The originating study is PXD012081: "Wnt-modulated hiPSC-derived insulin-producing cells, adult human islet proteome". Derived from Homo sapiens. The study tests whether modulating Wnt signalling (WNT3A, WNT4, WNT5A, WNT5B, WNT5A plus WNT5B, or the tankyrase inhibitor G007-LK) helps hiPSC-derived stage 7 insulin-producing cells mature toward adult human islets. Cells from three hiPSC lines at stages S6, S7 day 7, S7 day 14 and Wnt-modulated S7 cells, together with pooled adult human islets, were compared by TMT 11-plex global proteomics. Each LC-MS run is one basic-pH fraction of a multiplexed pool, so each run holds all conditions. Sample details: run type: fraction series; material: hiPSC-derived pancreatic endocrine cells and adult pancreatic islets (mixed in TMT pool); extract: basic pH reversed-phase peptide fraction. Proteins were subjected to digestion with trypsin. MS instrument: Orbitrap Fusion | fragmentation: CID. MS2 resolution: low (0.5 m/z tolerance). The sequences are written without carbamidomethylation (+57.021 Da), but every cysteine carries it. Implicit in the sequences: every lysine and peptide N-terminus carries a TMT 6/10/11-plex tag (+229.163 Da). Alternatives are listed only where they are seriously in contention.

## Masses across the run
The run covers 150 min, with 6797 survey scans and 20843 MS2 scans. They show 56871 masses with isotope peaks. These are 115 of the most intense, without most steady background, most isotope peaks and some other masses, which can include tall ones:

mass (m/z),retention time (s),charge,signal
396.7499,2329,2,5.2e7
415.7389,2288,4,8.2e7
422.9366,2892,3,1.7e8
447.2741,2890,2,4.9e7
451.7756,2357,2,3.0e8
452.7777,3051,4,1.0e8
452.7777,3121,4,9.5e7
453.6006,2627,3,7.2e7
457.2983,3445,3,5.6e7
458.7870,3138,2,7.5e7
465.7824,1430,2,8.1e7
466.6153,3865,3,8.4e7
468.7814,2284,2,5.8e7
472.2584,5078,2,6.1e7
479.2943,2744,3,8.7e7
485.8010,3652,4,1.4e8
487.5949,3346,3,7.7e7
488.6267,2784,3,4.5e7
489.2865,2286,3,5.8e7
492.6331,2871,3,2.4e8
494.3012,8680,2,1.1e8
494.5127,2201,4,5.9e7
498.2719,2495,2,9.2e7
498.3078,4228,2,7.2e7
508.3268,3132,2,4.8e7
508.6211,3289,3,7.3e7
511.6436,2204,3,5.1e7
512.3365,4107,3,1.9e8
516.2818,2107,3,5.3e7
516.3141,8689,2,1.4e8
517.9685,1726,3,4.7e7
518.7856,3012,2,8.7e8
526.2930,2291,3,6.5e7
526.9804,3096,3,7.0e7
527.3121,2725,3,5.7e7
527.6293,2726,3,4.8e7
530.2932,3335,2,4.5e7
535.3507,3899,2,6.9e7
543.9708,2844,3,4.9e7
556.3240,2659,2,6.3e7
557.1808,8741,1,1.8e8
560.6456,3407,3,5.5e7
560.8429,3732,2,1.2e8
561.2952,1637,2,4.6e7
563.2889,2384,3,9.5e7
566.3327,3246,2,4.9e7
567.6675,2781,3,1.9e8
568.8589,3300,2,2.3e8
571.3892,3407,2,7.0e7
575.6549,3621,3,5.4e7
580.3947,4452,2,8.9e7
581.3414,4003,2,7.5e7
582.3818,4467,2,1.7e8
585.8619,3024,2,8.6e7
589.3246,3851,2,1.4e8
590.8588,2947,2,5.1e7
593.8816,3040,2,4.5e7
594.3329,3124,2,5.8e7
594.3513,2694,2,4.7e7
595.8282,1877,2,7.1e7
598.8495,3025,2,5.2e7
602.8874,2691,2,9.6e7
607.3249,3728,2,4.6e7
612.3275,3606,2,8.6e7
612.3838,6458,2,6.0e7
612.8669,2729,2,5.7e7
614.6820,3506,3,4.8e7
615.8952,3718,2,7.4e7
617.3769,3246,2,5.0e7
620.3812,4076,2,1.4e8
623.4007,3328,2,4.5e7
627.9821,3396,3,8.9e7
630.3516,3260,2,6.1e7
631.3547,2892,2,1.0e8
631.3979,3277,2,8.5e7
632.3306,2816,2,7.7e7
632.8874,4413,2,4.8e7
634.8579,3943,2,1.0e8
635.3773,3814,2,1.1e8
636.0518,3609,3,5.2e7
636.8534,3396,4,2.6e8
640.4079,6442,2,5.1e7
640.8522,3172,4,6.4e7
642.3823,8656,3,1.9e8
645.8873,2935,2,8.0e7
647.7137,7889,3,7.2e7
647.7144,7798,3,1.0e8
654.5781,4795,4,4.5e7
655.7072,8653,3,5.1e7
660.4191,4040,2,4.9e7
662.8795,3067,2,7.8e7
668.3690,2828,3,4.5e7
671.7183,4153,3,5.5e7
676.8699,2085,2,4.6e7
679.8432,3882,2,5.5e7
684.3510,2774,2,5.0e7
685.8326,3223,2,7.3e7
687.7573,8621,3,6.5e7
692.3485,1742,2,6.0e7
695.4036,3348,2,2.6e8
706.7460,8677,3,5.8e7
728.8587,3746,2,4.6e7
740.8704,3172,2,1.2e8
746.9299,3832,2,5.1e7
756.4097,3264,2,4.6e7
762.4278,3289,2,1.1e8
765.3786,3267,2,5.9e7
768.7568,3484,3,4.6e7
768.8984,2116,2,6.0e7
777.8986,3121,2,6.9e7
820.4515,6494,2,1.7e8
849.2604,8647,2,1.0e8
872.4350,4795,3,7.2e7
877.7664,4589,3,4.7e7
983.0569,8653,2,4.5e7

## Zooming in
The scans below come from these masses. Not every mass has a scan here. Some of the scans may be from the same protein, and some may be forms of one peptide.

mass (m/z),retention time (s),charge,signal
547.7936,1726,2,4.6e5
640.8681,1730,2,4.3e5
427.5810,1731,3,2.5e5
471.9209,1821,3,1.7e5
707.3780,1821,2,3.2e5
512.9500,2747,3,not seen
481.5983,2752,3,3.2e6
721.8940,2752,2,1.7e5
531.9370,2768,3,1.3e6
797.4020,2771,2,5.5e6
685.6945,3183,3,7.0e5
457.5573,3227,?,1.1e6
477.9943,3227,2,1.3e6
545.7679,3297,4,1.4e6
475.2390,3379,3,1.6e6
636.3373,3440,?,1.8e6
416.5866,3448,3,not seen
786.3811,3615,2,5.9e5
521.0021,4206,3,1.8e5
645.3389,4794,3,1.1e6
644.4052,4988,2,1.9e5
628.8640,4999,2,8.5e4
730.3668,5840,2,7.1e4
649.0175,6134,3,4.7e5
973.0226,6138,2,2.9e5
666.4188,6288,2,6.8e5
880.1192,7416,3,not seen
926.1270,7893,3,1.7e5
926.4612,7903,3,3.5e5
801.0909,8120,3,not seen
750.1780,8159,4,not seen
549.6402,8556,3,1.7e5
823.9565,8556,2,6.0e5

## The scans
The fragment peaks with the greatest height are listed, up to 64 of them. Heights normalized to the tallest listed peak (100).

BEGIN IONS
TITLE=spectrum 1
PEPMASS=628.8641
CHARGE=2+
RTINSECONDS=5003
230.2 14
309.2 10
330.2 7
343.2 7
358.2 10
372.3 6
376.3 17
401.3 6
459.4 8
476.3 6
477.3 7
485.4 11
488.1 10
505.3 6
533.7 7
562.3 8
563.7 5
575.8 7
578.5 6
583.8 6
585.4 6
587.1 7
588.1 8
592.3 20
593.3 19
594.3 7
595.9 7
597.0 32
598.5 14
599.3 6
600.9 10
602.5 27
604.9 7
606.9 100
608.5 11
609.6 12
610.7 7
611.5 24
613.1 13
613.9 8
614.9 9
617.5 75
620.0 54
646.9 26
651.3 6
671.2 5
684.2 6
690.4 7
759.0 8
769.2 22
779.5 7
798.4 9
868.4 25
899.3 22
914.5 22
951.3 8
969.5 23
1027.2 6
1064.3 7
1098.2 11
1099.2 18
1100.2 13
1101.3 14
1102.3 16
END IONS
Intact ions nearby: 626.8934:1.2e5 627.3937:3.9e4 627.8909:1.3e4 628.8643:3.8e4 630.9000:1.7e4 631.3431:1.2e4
Top hit: QTFYVTLR, 99%
Fragment ions: 330.2 a1, 358.2 b1, 459.4 b2, 488.1 y4, 620.0 p-H2O^2+, 651.3 y5, 769.2 b4, 798.4 y6, 868.4 b5, 899.3 y7, 951.3 b6-H2O, 969.5 b6

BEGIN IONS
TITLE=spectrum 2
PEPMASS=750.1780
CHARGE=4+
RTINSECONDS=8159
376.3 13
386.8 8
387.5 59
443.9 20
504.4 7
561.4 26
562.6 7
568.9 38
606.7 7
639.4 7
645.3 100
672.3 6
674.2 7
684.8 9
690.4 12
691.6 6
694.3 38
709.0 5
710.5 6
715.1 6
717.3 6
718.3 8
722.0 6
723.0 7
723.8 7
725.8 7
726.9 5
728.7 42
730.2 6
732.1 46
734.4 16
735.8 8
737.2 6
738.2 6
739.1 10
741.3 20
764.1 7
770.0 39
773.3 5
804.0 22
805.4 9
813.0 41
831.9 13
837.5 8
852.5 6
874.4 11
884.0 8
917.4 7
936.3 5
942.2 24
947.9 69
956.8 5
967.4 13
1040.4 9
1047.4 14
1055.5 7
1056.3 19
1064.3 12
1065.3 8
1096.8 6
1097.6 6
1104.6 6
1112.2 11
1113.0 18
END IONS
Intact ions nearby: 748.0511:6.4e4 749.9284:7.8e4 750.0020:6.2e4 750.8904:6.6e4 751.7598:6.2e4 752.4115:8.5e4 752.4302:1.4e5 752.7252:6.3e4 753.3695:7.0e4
Top hit: AKDLPTFKDNDFLNEGQK with an M+1 precursor, 95%
Fragment ions: 376.3 y1, 387.5 b3^2+, 443.9 b4^2+, 504.4 y2, 561.4 y3, 562.6 y3 isotope, 568.9 b9^3+, 645.3 b11^3+, 690.4 y4, 694.3 b12^3+, 732.1 b13^3+, 770.0 b14^3+, 773.3 b3, 813.0 b15^3+, 831.9 b16^3+, 852.5 b9^2+, 874.4 y11-H2O^2+ or b17^3+, 917.4 y6, 967.4 b11^2+, 1040.4 b12^2+, 1056.3 y14^2+, 1113.0 y15^2+

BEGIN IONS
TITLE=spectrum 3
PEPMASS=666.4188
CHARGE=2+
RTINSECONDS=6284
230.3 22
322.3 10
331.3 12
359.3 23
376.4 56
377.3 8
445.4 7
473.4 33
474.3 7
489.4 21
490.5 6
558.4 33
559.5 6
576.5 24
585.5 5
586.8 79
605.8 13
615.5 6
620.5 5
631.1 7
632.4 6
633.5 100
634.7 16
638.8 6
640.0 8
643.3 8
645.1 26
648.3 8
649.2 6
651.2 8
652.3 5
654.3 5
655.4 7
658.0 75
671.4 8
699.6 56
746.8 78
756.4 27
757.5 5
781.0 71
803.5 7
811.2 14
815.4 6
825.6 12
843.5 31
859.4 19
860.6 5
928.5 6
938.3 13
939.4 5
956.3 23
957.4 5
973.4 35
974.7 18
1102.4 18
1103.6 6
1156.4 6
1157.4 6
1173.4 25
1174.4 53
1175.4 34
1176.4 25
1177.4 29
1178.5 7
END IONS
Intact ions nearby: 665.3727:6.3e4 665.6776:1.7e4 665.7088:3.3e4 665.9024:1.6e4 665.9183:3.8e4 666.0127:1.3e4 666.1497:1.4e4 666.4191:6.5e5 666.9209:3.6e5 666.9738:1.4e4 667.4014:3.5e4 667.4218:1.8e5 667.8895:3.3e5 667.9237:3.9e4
Top hit: ENLLGSIK, 99%
Fragment ions: 331.3 a1, 359.3 b1, 376.4 y1, 377.3 y1 isotope, 445.4 a2, 473.4 b2, 474.3 b2 isotope, 489.4 y2, 490.5 y2 isotope, 558.4 a3, 576.5 y3, 615.5 y4-H2O, 633.5 y4, 671.4 a4, 699.6 b4, 746.8 y5, 756.4 b5, 757.5 b5 isotope, 825.6 b6-H2O, 843.5 b6, 859.4 y6, 860.6 y6 isotope, 973.4 y7

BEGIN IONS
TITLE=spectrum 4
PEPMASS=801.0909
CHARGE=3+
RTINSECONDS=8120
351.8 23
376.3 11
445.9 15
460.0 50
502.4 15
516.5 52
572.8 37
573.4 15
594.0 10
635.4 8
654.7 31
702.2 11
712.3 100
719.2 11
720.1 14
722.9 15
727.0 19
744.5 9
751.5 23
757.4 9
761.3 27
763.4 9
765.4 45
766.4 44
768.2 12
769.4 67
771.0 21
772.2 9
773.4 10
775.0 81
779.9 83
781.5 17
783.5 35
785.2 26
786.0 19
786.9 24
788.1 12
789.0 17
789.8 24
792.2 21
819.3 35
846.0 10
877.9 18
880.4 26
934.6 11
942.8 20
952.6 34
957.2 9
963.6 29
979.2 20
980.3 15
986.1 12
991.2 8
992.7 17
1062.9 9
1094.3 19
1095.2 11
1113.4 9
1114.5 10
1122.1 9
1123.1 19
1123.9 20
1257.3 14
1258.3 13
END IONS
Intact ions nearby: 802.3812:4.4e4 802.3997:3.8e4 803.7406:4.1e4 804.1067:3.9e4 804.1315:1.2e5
Top hit: KDSEILYDVDTENFVR, 99%
Fragment ions: 351.8 b2^2+, 460.0 b4^2+, 516.5 b5^2+, 572.8 b6^2+, 654.7 b7^2+, 712.3 b8^2+, 761.3 b9^2+ or a3, 765.4 y6, 819.3 b10^2+, 880.4 y7, 991.2 b13^2+, 1114.5 b15^2+

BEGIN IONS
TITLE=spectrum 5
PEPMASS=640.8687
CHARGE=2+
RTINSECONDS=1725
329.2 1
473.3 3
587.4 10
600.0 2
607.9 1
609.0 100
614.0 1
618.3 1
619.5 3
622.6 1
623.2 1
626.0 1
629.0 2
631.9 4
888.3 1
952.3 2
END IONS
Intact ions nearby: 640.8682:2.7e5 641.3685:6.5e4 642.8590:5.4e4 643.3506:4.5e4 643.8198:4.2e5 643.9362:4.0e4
Top hit: VSAM(ox)SSPK, 90%
Fragment ions: 473.3 y2, 631.9 p-H2O^2+

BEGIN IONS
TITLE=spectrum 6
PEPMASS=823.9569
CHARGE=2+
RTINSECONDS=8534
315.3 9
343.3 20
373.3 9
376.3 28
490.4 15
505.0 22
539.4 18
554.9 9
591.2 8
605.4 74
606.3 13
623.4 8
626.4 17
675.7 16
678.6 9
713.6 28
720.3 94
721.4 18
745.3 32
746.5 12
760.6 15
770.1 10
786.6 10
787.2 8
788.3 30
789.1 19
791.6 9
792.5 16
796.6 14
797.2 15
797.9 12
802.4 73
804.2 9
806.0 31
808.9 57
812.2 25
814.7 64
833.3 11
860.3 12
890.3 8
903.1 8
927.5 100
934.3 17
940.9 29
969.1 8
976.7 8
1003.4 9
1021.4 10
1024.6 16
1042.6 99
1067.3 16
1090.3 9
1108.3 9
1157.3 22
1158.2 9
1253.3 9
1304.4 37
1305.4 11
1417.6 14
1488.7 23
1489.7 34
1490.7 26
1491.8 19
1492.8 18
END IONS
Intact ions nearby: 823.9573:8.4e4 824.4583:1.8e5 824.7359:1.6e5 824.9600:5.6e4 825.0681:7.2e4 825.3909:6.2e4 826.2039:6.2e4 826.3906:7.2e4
Top hit: LFDDLTSSYK, 99%
Fragment ions: 315.3 a1, 343.3 b1, 376.3 y1, 490.4 b2, 539.4 y2, 605.4 b3, 606.3 b3 isotope, 626.4 y3, 713.6 y4, 720.3 b4, 721.4 b4 isotope, 796.6 y5-H2O, 833.3 b5, 927.5 y6, 1021.4 b7, 1024.6 y7-H2O, 1042.6 y7, 1304.4 y9, 1305.4 y9 isotope

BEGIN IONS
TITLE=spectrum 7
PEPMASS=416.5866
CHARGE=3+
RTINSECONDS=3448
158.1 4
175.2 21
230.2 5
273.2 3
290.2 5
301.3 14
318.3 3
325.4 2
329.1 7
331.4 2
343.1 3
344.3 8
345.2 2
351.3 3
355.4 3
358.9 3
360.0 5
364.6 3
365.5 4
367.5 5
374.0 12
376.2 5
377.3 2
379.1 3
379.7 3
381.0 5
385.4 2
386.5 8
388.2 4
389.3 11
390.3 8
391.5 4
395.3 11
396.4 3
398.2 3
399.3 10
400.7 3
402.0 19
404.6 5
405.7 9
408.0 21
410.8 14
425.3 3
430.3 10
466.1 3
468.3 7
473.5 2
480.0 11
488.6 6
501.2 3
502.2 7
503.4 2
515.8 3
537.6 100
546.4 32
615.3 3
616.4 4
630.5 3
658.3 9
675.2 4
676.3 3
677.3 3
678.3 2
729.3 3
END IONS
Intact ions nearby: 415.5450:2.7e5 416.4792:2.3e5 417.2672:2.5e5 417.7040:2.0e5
Top hit: RVFNIVDR, 99%
Fragment ions: 175.2 y1, 290.2 y2, 374.0 b4^2+, 386.5 b1, 389.3 y3, 410.8 p-H2O^3+, 430.3 b5^2+, 480.0 b6^2+, 537.6 b7^2+, 616.4 y5

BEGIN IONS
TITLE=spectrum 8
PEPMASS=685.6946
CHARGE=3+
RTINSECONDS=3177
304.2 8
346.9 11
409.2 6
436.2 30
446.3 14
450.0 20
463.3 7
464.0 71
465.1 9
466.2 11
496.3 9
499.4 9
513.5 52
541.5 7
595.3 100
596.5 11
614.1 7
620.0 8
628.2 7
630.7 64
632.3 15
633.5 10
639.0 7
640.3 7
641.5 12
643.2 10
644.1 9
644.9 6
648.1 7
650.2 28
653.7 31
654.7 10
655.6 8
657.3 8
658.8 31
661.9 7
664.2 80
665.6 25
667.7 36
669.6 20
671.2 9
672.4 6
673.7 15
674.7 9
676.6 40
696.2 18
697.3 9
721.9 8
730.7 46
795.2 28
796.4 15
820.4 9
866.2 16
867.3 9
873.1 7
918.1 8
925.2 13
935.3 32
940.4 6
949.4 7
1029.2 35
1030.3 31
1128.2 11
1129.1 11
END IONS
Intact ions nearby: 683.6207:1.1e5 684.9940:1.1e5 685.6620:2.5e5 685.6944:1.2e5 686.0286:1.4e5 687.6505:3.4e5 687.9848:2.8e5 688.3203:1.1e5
Top hit: HEVPPHVYAVTEGAYR with an M+1 precursor, 99%
Fragment ions: 346.9 b4^2+, 409.2 y3, 464.0 b6^2+, 466.2 y4, 496.3 b2, 513.5 b7^2+, 595.3 y5 or b3, 630.7 b9^2+, 696.2 y6, 697.3 y6 isotope, 730.7 y13^2+ or b11^2+, 795.2 y7, 796.4 y7 isotope, 866.2 y8, 867.3 y8 isotope, 940.4 b15^2+, 1029.2 y9

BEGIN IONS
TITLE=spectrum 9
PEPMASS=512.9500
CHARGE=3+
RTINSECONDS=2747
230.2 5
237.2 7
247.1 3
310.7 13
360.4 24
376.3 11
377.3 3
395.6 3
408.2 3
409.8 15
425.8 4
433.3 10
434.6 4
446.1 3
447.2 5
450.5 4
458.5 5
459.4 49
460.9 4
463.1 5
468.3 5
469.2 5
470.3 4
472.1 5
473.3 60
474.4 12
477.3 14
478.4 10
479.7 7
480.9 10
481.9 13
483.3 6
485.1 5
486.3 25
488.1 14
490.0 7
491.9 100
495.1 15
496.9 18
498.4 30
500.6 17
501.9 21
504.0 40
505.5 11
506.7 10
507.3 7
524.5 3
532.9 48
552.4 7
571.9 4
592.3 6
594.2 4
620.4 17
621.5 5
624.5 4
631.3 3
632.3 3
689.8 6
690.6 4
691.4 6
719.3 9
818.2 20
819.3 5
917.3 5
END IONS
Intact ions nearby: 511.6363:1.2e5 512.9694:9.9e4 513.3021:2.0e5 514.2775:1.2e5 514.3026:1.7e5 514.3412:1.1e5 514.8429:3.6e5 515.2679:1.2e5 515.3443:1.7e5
Top hit: DTSDAVVM(ox)PK, 99%
Fragment ions: 310.7 y3^2+, 360.4 b5^2+ or y4^2+, 376.3 y1, 377.3 y1 isotope, 409.8 y5^2+ or b6^2+, 446.1 b2, 459.4 b7^2+, 473.3 y2, 474.4 y2 isotope, 532.9 b8^2+, 620.4 y3, 621.5 y3 isotope, 719.3 y4 or b5, 818.2 b6 or y5, 917.3 b7

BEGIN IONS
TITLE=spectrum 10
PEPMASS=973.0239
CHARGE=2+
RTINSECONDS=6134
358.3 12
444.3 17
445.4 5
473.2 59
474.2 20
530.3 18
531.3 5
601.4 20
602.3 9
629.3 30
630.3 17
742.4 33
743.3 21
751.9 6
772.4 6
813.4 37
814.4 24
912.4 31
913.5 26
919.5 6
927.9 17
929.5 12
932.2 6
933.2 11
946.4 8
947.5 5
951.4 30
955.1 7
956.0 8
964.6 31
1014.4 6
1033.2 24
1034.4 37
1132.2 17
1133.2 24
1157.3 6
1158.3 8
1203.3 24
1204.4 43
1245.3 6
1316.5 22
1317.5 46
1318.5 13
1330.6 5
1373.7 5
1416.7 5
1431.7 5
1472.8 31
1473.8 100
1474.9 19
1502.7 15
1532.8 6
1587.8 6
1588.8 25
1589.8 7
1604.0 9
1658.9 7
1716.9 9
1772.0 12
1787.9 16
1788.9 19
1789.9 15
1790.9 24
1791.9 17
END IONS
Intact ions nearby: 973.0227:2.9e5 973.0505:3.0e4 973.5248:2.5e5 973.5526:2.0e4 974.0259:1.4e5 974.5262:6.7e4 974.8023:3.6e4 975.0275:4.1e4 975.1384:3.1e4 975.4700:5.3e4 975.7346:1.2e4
Top hit: QDGVLAVTCAQEGVIR, 99%
Fragment ions: 358.3 b1, 444.3 y4, 473.2 b2, 474.2 b2 isotope, 530.3 b3, 531.3 b3 isotope, 601.4 a4, 629.3 b4, 742.4 b5, 772.4 y7, 813.4 b6, 814.4 b6 isotope, 912.4 b7, 932.2 y8, 1033.2 y9, 1203.3 y11, 1316.5 y12, 1472.8 y14, 1587.8 y15

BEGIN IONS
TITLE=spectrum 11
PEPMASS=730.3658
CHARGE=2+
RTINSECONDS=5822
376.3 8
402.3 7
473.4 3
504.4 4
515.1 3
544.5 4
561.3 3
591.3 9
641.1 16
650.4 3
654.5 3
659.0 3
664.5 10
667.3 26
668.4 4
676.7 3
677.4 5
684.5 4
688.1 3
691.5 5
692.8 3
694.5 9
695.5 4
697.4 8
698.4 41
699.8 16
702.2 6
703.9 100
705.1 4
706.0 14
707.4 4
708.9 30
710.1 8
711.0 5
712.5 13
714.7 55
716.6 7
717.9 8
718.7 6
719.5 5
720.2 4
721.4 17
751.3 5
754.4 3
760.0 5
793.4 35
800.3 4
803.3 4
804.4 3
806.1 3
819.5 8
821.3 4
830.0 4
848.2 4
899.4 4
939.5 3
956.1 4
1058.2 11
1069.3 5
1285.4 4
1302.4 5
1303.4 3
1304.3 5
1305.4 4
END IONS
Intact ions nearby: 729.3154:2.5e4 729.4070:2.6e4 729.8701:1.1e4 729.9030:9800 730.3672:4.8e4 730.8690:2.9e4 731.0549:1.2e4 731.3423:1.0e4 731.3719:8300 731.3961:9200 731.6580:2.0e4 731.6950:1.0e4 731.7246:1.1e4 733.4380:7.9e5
Top hit: GDLYDYISER, 90%
Fragment ions: 402.3 b2, 504.4 y4, 667.3 y5, 668.4 y5 isotope, 721.4 p-H2O^2+, 793.4 b5, 1058.2 y8

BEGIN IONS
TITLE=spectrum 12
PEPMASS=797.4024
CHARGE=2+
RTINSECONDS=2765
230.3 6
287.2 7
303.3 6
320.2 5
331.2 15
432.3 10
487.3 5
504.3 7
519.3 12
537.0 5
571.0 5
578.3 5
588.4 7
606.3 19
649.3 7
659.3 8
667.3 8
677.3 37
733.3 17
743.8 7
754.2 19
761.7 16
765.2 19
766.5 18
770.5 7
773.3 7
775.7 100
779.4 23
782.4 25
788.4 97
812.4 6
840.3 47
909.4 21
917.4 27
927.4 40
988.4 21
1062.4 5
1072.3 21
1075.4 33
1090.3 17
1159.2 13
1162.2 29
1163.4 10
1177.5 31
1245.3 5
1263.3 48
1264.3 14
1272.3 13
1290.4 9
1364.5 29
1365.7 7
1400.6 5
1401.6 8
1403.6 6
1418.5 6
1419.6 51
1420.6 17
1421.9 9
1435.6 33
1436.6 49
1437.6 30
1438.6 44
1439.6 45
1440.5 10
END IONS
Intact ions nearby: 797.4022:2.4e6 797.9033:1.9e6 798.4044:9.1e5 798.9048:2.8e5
Top hit: TTSSAYSYSLER, 99%
Fragment ions: 287.2 y2-NH3, 303.3 a1, 331.2 b1, 432.3 b2, 487.3 y4-NH3, 504.3 y4, 519.3 b3, 578.3 a4, 588.4 b4-H2O, 606.3 b4, 659.3 b5-H2O, 667.3 y5, 677.3 b5, 754.2 y6, 788.4 p-H2O^2+, 812.4 a6, 840.3 b6, 909.4 b7-H2O, 917.4 y7, 927.4 b7, 988.4 y8, 1072.3 b8-H2O, 1075.4 y9, 1177.5 b9, 1263.3 y11, 1264.3 y11 isotope, 1290.4 b10, 1401.6 b11-H2O, 1419.6 b11, 1420.6 b11 isotope

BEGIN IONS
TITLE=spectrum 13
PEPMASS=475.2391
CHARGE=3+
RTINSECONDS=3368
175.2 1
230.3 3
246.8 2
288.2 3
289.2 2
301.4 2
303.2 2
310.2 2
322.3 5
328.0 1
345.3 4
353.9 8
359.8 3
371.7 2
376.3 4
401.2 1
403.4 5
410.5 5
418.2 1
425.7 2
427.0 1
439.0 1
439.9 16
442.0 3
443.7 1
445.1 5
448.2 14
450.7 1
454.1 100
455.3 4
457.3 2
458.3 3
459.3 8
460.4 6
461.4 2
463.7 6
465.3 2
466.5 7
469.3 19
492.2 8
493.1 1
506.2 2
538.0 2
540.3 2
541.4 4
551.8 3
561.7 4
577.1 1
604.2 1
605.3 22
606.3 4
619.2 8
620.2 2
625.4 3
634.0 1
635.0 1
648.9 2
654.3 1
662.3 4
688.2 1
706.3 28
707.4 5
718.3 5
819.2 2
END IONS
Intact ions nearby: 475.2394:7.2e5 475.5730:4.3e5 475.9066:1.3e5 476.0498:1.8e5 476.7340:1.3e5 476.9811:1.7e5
Top hit: DM(ox)LLSCHFR, 99%
Fragment ions: 310.2 y4^2+, 322.3 y2, 353.9 y5^2+, 359.8 b4^2+, 403.4 b5^2+, 459.3 y3, 469.3 p-H2O^3+, 492.2 b2, 493.1 b2 isotope, 540.3 y8^2+, 551.8 b7^2+, 605.3 b3, 606.3 b3 isotope, 619.2 y4, 620.2 y4 isotope, 625.4 b8^2+, 706.3 y5, 707.4 y5 isotope, 718.3 b4

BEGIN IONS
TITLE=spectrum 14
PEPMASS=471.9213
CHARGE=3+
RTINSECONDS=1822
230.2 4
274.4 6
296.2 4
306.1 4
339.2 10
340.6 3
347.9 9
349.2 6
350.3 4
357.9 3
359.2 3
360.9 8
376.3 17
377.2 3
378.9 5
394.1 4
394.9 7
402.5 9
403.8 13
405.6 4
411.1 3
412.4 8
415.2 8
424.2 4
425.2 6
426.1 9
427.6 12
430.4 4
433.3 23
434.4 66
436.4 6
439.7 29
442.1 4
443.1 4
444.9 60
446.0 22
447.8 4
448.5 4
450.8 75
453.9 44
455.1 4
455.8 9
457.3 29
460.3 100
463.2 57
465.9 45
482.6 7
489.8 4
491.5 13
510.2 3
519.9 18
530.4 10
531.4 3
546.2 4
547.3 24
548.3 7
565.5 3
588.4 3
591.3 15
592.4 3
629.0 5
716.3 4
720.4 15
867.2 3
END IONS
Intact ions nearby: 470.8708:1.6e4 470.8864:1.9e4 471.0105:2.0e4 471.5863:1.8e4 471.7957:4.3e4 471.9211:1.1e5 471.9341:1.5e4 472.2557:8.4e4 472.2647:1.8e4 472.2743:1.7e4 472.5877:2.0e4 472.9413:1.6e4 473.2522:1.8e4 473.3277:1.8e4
Top hit: TLM(ox)EM(ox)NGK, 99%
Fragment ions: 347.9 y4^2+, 359.2 y1-NH3, 360.9 b4^2+, 376.3 y1, 377.2 y1 isotope, 412.4 y5^2+, 433.3 y2, 434.4 b5^2+, 465.9 p-H2O^3+, 491.5 b6^2+, 519.9 b7^2+, 530.4 y3-NH3, 531.4 y3-NH3 isotope, 547.3 y3, 548.3 y3 isotope, 591.3 b3, 592.4 b3 isotope, 720.4 b4

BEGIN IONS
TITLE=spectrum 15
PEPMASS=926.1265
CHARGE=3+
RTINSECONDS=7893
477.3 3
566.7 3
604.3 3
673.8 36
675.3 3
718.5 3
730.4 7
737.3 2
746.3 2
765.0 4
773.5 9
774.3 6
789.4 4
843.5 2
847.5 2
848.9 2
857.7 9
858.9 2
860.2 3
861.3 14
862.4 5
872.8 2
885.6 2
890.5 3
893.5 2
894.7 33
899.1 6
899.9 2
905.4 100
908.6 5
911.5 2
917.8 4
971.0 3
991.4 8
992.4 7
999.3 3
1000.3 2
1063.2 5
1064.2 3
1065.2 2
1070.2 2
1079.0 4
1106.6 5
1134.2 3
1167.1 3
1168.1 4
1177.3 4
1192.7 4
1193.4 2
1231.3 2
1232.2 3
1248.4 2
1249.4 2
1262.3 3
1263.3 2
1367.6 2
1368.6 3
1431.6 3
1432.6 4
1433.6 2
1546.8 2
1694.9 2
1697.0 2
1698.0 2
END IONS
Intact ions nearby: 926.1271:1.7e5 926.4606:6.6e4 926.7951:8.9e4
Top hit: WSTLREEVDLSPAPESEVEAM(ox)R, 90%
Fragment ions: 604.3 b3, 673.8 b9^2+, 773.5 b11^2+, 857.7 b13^2+, 1192.7 b19^2+, 1431.6 y13, 1546.8 y14

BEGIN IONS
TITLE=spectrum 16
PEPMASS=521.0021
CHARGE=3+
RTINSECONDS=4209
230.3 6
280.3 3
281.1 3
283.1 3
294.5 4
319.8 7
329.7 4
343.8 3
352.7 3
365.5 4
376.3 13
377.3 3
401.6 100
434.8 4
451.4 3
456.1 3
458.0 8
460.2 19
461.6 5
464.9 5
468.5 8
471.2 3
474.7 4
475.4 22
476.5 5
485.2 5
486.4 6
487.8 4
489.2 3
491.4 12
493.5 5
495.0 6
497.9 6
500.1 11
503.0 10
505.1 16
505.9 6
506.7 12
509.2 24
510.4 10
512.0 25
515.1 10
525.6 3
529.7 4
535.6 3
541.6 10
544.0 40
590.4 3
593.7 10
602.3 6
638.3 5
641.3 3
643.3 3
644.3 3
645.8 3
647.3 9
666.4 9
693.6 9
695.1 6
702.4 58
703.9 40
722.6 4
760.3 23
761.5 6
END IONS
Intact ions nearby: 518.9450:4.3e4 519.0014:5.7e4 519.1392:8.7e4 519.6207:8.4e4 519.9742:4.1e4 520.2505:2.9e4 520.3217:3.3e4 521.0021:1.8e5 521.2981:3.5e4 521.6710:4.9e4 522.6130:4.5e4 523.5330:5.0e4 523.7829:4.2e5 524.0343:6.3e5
Top hit: KVDLGDVK, 98%
Fragment ions: 376.3 y1, 377.3 y1 isotope, 401.6 b3^2+, 475.4 y2, 476.5 y2 isotope, 515.1 p-H2O^3+, 544.0 b6^2+, 590.4 y3, 593.7 b7^2+, 647.3 y4, 760.3 y5, 761.5 y5 isotope

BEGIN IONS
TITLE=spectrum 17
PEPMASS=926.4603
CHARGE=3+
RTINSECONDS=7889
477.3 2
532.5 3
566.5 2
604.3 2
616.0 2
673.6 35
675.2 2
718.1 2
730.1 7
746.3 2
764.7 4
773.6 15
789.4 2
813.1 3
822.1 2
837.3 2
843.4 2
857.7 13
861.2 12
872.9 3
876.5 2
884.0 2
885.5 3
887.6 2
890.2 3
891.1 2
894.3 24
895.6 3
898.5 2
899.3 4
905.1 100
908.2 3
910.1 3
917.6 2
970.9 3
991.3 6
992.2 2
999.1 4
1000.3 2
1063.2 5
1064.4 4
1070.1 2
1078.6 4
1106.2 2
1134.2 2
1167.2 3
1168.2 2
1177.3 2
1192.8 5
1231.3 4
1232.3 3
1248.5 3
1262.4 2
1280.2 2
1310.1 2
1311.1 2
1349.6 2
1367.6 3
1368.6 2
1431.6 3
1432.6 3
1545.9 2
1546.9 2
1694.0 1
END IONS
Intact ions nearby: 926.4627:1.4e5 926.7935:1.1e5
Top hit: WSTLREEVDLSPAPESEVEAM(ox)R with an M+1 precursor, 99%
Fragment ions: 673.6 b9^2+, 773.6 y14^2+ or b11^2+, 857.7 b13^2+, 1063.2 y9, 1064.4 y9 isotope, 1134.2 y10, 1231.3 y11, 1232.3 y11 isotope, 1431.6 y13, 1432.6 y13 isotope

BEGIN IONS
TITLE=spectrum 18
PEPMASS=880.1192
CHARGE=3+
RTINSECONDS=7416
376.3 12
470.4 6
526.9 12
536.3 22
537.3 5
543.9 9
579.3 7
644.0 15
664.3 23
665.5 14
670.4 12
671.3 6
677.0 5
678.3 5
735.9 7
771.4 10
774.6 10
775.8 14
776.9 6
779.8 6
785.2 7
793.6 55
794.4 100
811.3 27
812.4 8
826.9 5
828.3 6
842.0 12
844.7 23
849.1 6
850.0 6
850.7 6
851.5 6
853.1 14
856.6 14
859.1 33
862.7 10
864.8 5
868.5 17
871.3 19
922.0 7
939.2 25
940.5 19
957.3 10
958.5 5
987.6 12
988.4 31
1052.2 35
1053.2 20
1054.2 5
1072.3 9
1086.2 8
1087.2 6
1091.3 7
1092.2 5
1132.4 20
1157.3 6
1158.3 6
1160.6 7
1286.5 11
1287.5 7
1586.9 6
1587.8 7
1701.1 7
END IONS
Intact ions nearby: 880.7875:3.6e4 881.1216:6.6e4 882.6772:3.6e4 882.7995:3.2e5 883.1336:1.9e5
Top hit: VEVITGEEAESNVLQM(ox)QCK, 99%
Fragment ions: 376.3 y1, 526.9 y6^2+, 536.3 y2, 537.3 y2 isotope, 543.9 b8^2+, 579.3 b9^2+, 644.0 b10^2+, 664.3 y3, 670.4 b4, 671.3 b4 isotope, 677.0 y9^2+, 678.3 b11-H2O^2+, 771.4 b5, 794.4 b13^2+, 811.3 y4, 812.4 y4 isotope, 828.3 b6, 850.7 b14^2+, 939.2 y5, 957.3 b7, 988.4 b16^2+, 1052.2 b17^2+ or y6, 1091.3 y17^2+, 1132.4 b18^2+, 1286.5 b10, 1287.5 b10 isotope, 1586.9 b13

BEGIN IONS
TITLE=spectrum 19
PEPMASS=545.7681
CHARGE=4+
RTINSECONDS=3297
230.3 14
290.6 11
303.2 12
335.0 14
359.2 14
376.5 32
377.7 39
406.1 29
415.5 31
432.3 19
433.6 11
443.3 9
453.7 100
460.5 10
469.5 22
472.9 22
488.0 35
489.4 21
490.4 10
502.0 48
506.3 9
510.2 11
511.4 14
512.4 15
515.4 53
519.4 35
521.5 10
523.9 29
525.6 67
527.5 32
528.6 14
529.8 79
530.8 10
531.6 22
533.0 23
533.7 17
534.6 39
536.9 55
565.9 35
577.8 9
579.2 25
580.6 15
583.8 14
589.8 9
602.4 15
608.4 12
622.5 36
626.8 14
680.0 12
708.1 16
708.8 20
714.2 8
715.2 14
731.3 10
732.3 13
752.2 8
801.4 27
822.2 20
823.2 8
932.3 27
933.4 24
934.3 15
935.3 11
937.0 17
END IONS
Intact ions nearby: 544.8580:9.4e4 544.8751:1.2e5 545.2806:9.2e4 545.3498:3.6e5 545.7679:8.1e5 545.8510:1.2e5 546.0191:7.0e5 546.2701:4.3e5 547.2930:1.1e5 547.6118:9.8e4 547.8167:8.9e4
Top hit: NVHGDIHAGLN(deam)GWM(ox)EQR, 98%
Fragment ions: 303.2 y2, 377.7 b9^3+, 415.5 b10^3+ or a2, 432.3 y3, 443.3 b2, 453.7 b11^3+, 502.0 b7^2+, 515.4 y13^3+, 525.6 y8^2+, 534.6 y14^3+ or b13^3+, 565.9 b9^2+, 579.2 y4, 589.8 y10^2+, 622.5 b10^2+, 680.0 b11^2+, 715.2 y12^2+, 822.2 y6, 823.2 y6 isotope

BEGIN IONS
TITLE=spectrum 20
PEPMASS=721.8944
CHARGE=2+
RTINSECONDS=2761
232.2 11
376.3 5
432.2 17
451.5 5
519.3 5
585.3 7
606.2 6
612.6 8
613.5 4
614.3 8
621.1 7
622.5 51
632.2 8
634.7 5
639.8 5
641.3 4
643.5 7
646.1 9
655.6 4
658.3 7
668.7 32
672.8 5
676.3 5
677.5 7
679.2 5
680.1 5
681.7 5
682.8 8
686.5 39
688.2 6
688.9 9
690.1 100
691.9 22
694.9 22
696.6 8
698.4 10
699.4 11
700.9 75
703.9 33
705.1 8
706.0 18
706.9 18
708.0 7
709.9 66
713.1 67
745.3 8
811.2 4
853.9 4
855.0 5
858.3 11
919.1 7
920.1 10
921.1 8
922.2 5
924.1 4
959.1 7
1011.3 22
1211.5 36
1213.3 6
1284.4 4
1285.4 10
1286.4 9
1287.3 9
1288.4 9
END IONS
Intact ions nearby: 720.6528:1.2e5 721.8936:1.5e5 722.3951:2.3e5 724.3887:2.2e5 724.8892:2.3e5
Top hit: SDSILLTHDGR, 99%
Fragment ions: 232.2 y2, 432.2 b2, 519.3 b3, 585.3 y5, 614.3 b4-H2O, 632.2 b4, 698.4 y6, 713.1 p-H2O^2+, 745.3 b5, 858.3 b6, 1011.3 y9, 1211.5 b9

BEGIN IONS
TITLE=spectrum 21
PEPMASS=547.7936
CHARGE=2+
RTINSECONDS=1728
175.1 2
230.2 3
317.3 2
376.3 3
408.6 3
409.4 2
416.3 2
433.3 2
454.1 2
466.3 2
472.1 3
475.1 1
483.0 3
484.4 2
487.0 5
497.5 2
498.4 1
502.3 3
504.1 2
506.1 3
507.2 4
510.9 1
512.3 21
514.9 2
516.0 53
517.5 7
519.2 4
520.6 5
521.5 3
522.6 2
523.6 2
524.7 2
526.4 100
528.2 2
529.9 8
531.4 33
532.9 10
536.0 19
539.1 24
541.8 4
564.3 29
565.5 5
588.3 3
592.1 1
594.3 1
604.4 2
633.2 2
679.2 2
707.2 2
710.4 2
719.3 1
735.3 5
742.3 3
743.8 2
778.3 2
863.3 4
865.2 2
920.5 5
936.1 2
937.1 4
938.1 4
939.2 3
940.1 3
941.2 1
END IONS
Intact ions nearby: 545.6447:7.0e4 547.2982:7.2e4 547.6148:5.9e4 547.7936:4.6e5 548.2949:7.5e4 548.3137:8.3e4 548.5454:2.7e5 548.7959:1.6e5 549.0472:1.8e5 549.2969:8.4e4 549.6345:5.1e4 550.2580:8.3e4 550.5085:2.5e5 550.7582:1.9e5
Top hit: SVDGFQGR, 99%
Fragment ions: 416.3 b2, 507.2 y4, 531.4 b3, 564.3 y5, 588.3 b4, 679.2 y6, 735.3 b5, 863.3 b6, 920.5 b7

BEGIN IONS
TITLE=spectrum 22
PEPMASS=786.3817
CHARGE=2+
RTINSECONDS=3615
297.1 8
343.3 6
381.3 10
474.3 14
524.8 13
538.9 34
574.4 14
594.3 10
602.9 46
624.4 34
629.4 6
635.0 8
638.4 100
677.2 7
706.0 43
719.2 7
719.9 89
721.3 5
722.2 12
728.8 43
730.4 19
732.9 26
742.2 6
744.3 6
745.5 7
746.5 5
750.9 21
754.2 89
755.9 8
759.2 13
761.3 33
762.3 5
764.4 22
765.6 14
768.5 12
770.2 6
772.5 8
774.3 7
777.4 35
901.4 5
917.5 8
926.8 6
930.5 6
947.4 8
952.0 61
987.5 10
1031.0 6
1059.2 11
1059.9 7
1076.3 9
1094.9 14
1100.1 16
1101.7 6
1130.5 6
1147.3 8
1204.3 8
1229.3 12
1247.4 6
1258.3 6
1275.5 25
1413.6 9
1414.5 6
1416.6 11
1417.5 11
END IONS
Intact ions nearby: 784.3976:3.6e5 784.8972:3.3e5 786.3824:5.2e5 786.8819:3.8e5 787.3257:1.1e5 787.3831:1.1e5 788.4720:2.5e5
Top hit: IFRDGEEAGAYD, 99%
Fragment ions: 297.1 y2, 343.3 b1, 474.3 b6^2+, 538.9 b7^2+, 574.4 b8^2+, 602.9 b9^2+, 629.4 b3-NH3, 638.4 b10^2+, 719.9 b11^2+, 744.3 b4-NH3, 754.2 y7, 761.3 b4, 762.3 b4 isotope, 777.4 p-H2O^2+, 930.5 b6-NH3, 947.4 b6, 1076.3 b7, 1130.5 b8-NH3, 1147.3 b8, 1229.3 y11, 1275.5 b10

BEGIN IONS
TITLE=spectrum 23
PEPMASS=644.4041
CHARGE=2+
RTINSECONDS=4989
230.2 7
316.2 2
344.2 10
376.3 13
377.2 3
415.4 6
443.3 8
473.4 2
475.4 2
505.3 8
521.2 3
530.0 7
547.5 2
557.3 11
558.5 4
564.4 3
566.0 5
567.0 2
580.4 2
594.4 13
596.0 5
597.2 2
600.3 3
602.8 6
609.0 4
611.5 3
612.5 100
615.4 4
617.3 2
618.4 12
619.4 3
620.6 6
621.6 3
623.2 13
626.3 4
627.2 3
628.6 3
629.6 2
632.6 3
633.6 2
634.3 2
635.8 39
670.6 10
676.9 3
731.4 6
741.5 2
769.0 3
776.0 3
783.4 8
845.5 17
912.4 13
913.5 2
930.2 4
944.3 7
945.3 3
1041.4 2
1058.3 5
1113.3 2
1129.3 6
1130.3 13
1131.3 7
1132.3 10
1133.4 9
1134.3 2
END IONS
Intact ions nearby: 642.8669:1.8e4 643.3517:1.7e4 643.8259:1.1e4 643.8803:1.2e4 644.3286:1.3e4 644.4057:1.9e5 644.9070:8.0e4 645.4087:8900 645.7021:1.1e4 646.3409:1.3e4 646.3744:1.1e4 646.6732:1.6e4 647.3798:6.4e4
Top hit: NVNLLEK, 99%
Fragment ions: 316.2 a1, 344.2 b1, 376.3 y1, 377.2 y1 isotope, 415.4 a2, 443.3 b2, 505.3 y2, 557.3 b3, 558.5 b3 isotope, 618.4 y3, 619.4 y3 isotope, 635.8 p-H2O^2+, 670.6 b4, 731.4 y4, 783.4 b5, 845.5 y5, 912.4 b6, 913.5 b6 isotope

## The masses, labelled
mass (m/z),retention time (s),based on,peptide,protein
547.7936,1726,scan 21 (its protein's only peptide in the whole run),SVDGFQGR,IGHMBP2 (rests on one peptide)
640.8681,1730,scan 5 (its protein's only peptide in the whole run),VSAM(ox)SSPK,MED24 (rests on one peptide)
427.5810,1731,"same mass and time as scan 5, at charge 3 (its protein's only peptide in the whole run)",VSAM(ox)SSPK,MED24 (rests on one peptide)
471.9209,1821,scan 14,TLM(ox)EM(ox)NGK,PPP2R5A
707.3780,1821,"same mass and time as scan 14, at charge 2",TLM(ox)EM(ox)NGK,PPP2R5A
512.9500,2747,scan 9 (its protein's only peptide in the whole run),DTSDAVVM(ox)PK,DYNC2I1 (rests on one peptide)
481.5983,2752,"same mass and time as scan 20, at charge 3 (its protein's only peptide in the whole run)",SDSILLTHDGR,PAK4 (rests on one peptide)
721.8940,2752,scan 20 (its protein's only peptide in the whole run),SDSILLTHDGR,PAK4 (rests on one peptide)
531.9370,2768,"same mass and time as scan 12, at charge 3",TTSSAYSYSLER,PDPR
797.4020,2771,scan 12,TTSSAYSYSLER,PDPR
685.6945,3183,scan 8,HEVPPHVYAVTEGAYR with an M+1 precursor,MYH14
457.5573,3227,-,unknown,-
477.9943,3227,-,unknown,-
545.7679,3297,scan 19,NVHGDIHAGLN(deam)GWM(ox)EQR,FBXO30
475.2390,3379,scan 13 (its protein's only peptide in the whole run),DM(ox)LLSCHFR,ASIC1 (rests on one peptide)
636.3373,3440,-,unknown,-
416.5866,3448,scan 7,RVFNIVDR,LTN1
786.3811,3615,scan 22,IFRDGEEAGAYD,PDIA3
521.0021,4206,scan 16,KVDLGDVK,FBXO30
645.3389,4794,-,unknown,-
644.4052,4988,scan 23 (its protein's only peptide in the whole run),NVNLLEK,SUPT20HL1 (or a close relative) (rests on one peptide)
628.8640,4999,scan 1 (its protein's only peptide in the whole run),QTFYVTLR,TMEM186 (rests on one peptide)
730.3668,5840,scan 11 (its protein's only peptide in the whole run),GDLYDYISER,NUAK2 (rests on one peptide)
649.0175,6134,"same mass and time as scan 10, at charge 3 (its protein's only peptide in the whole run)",QDGVLAVTCAQEGVIR,ACOT8 (rests on one peptide)
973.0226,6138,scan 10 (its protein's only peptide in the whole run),QDGVLAVTCAQEGVIR,ACOT8 (rests on one peptide)
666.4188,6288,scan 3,ENLLGSIK,ATRX
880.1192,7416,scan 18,VEVITGEEAESNVLQM(ox)QCK,RANBP3
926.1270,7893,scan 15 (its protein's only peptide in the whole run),WSTLREEVDLSPAPESEVEAM(ox)R,AAR2 (rests on one peptide)
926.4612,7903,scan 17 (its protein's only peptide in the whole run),WSTLREEVDLSPAPESEVEAM(ox)R with an M+1 precursor,AAR2 (rests on one peptide)
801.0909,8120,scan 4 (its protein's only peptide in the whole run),KDSEILYDVDTENFVR,LRIG2 (rests on one peptide)
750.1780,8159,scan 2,AKDLPTFKDNDFLNEGQK with an M+1 precursor,PIP4K2B
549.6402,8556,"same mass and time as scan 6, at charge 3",LFDDLTSSYK,PPP2R5A
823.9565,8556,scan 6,LFDDLTSSYK,PPP2R5A

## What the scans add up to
- Scans 6 and 14: 2 peptides of Serine/threonine-protein phosphatase 2A 56 kDa regulatory subunit alpha isoform (PPP2R5A, Q15172). These scans cover residues 421-438 of its 486 residues.
- Scans 16 and 19: 2 peptides of F-box only protein 30 (FBXO30, Q8TB52). These scans cover residues 369-376 and 538-554 of its 745 residues.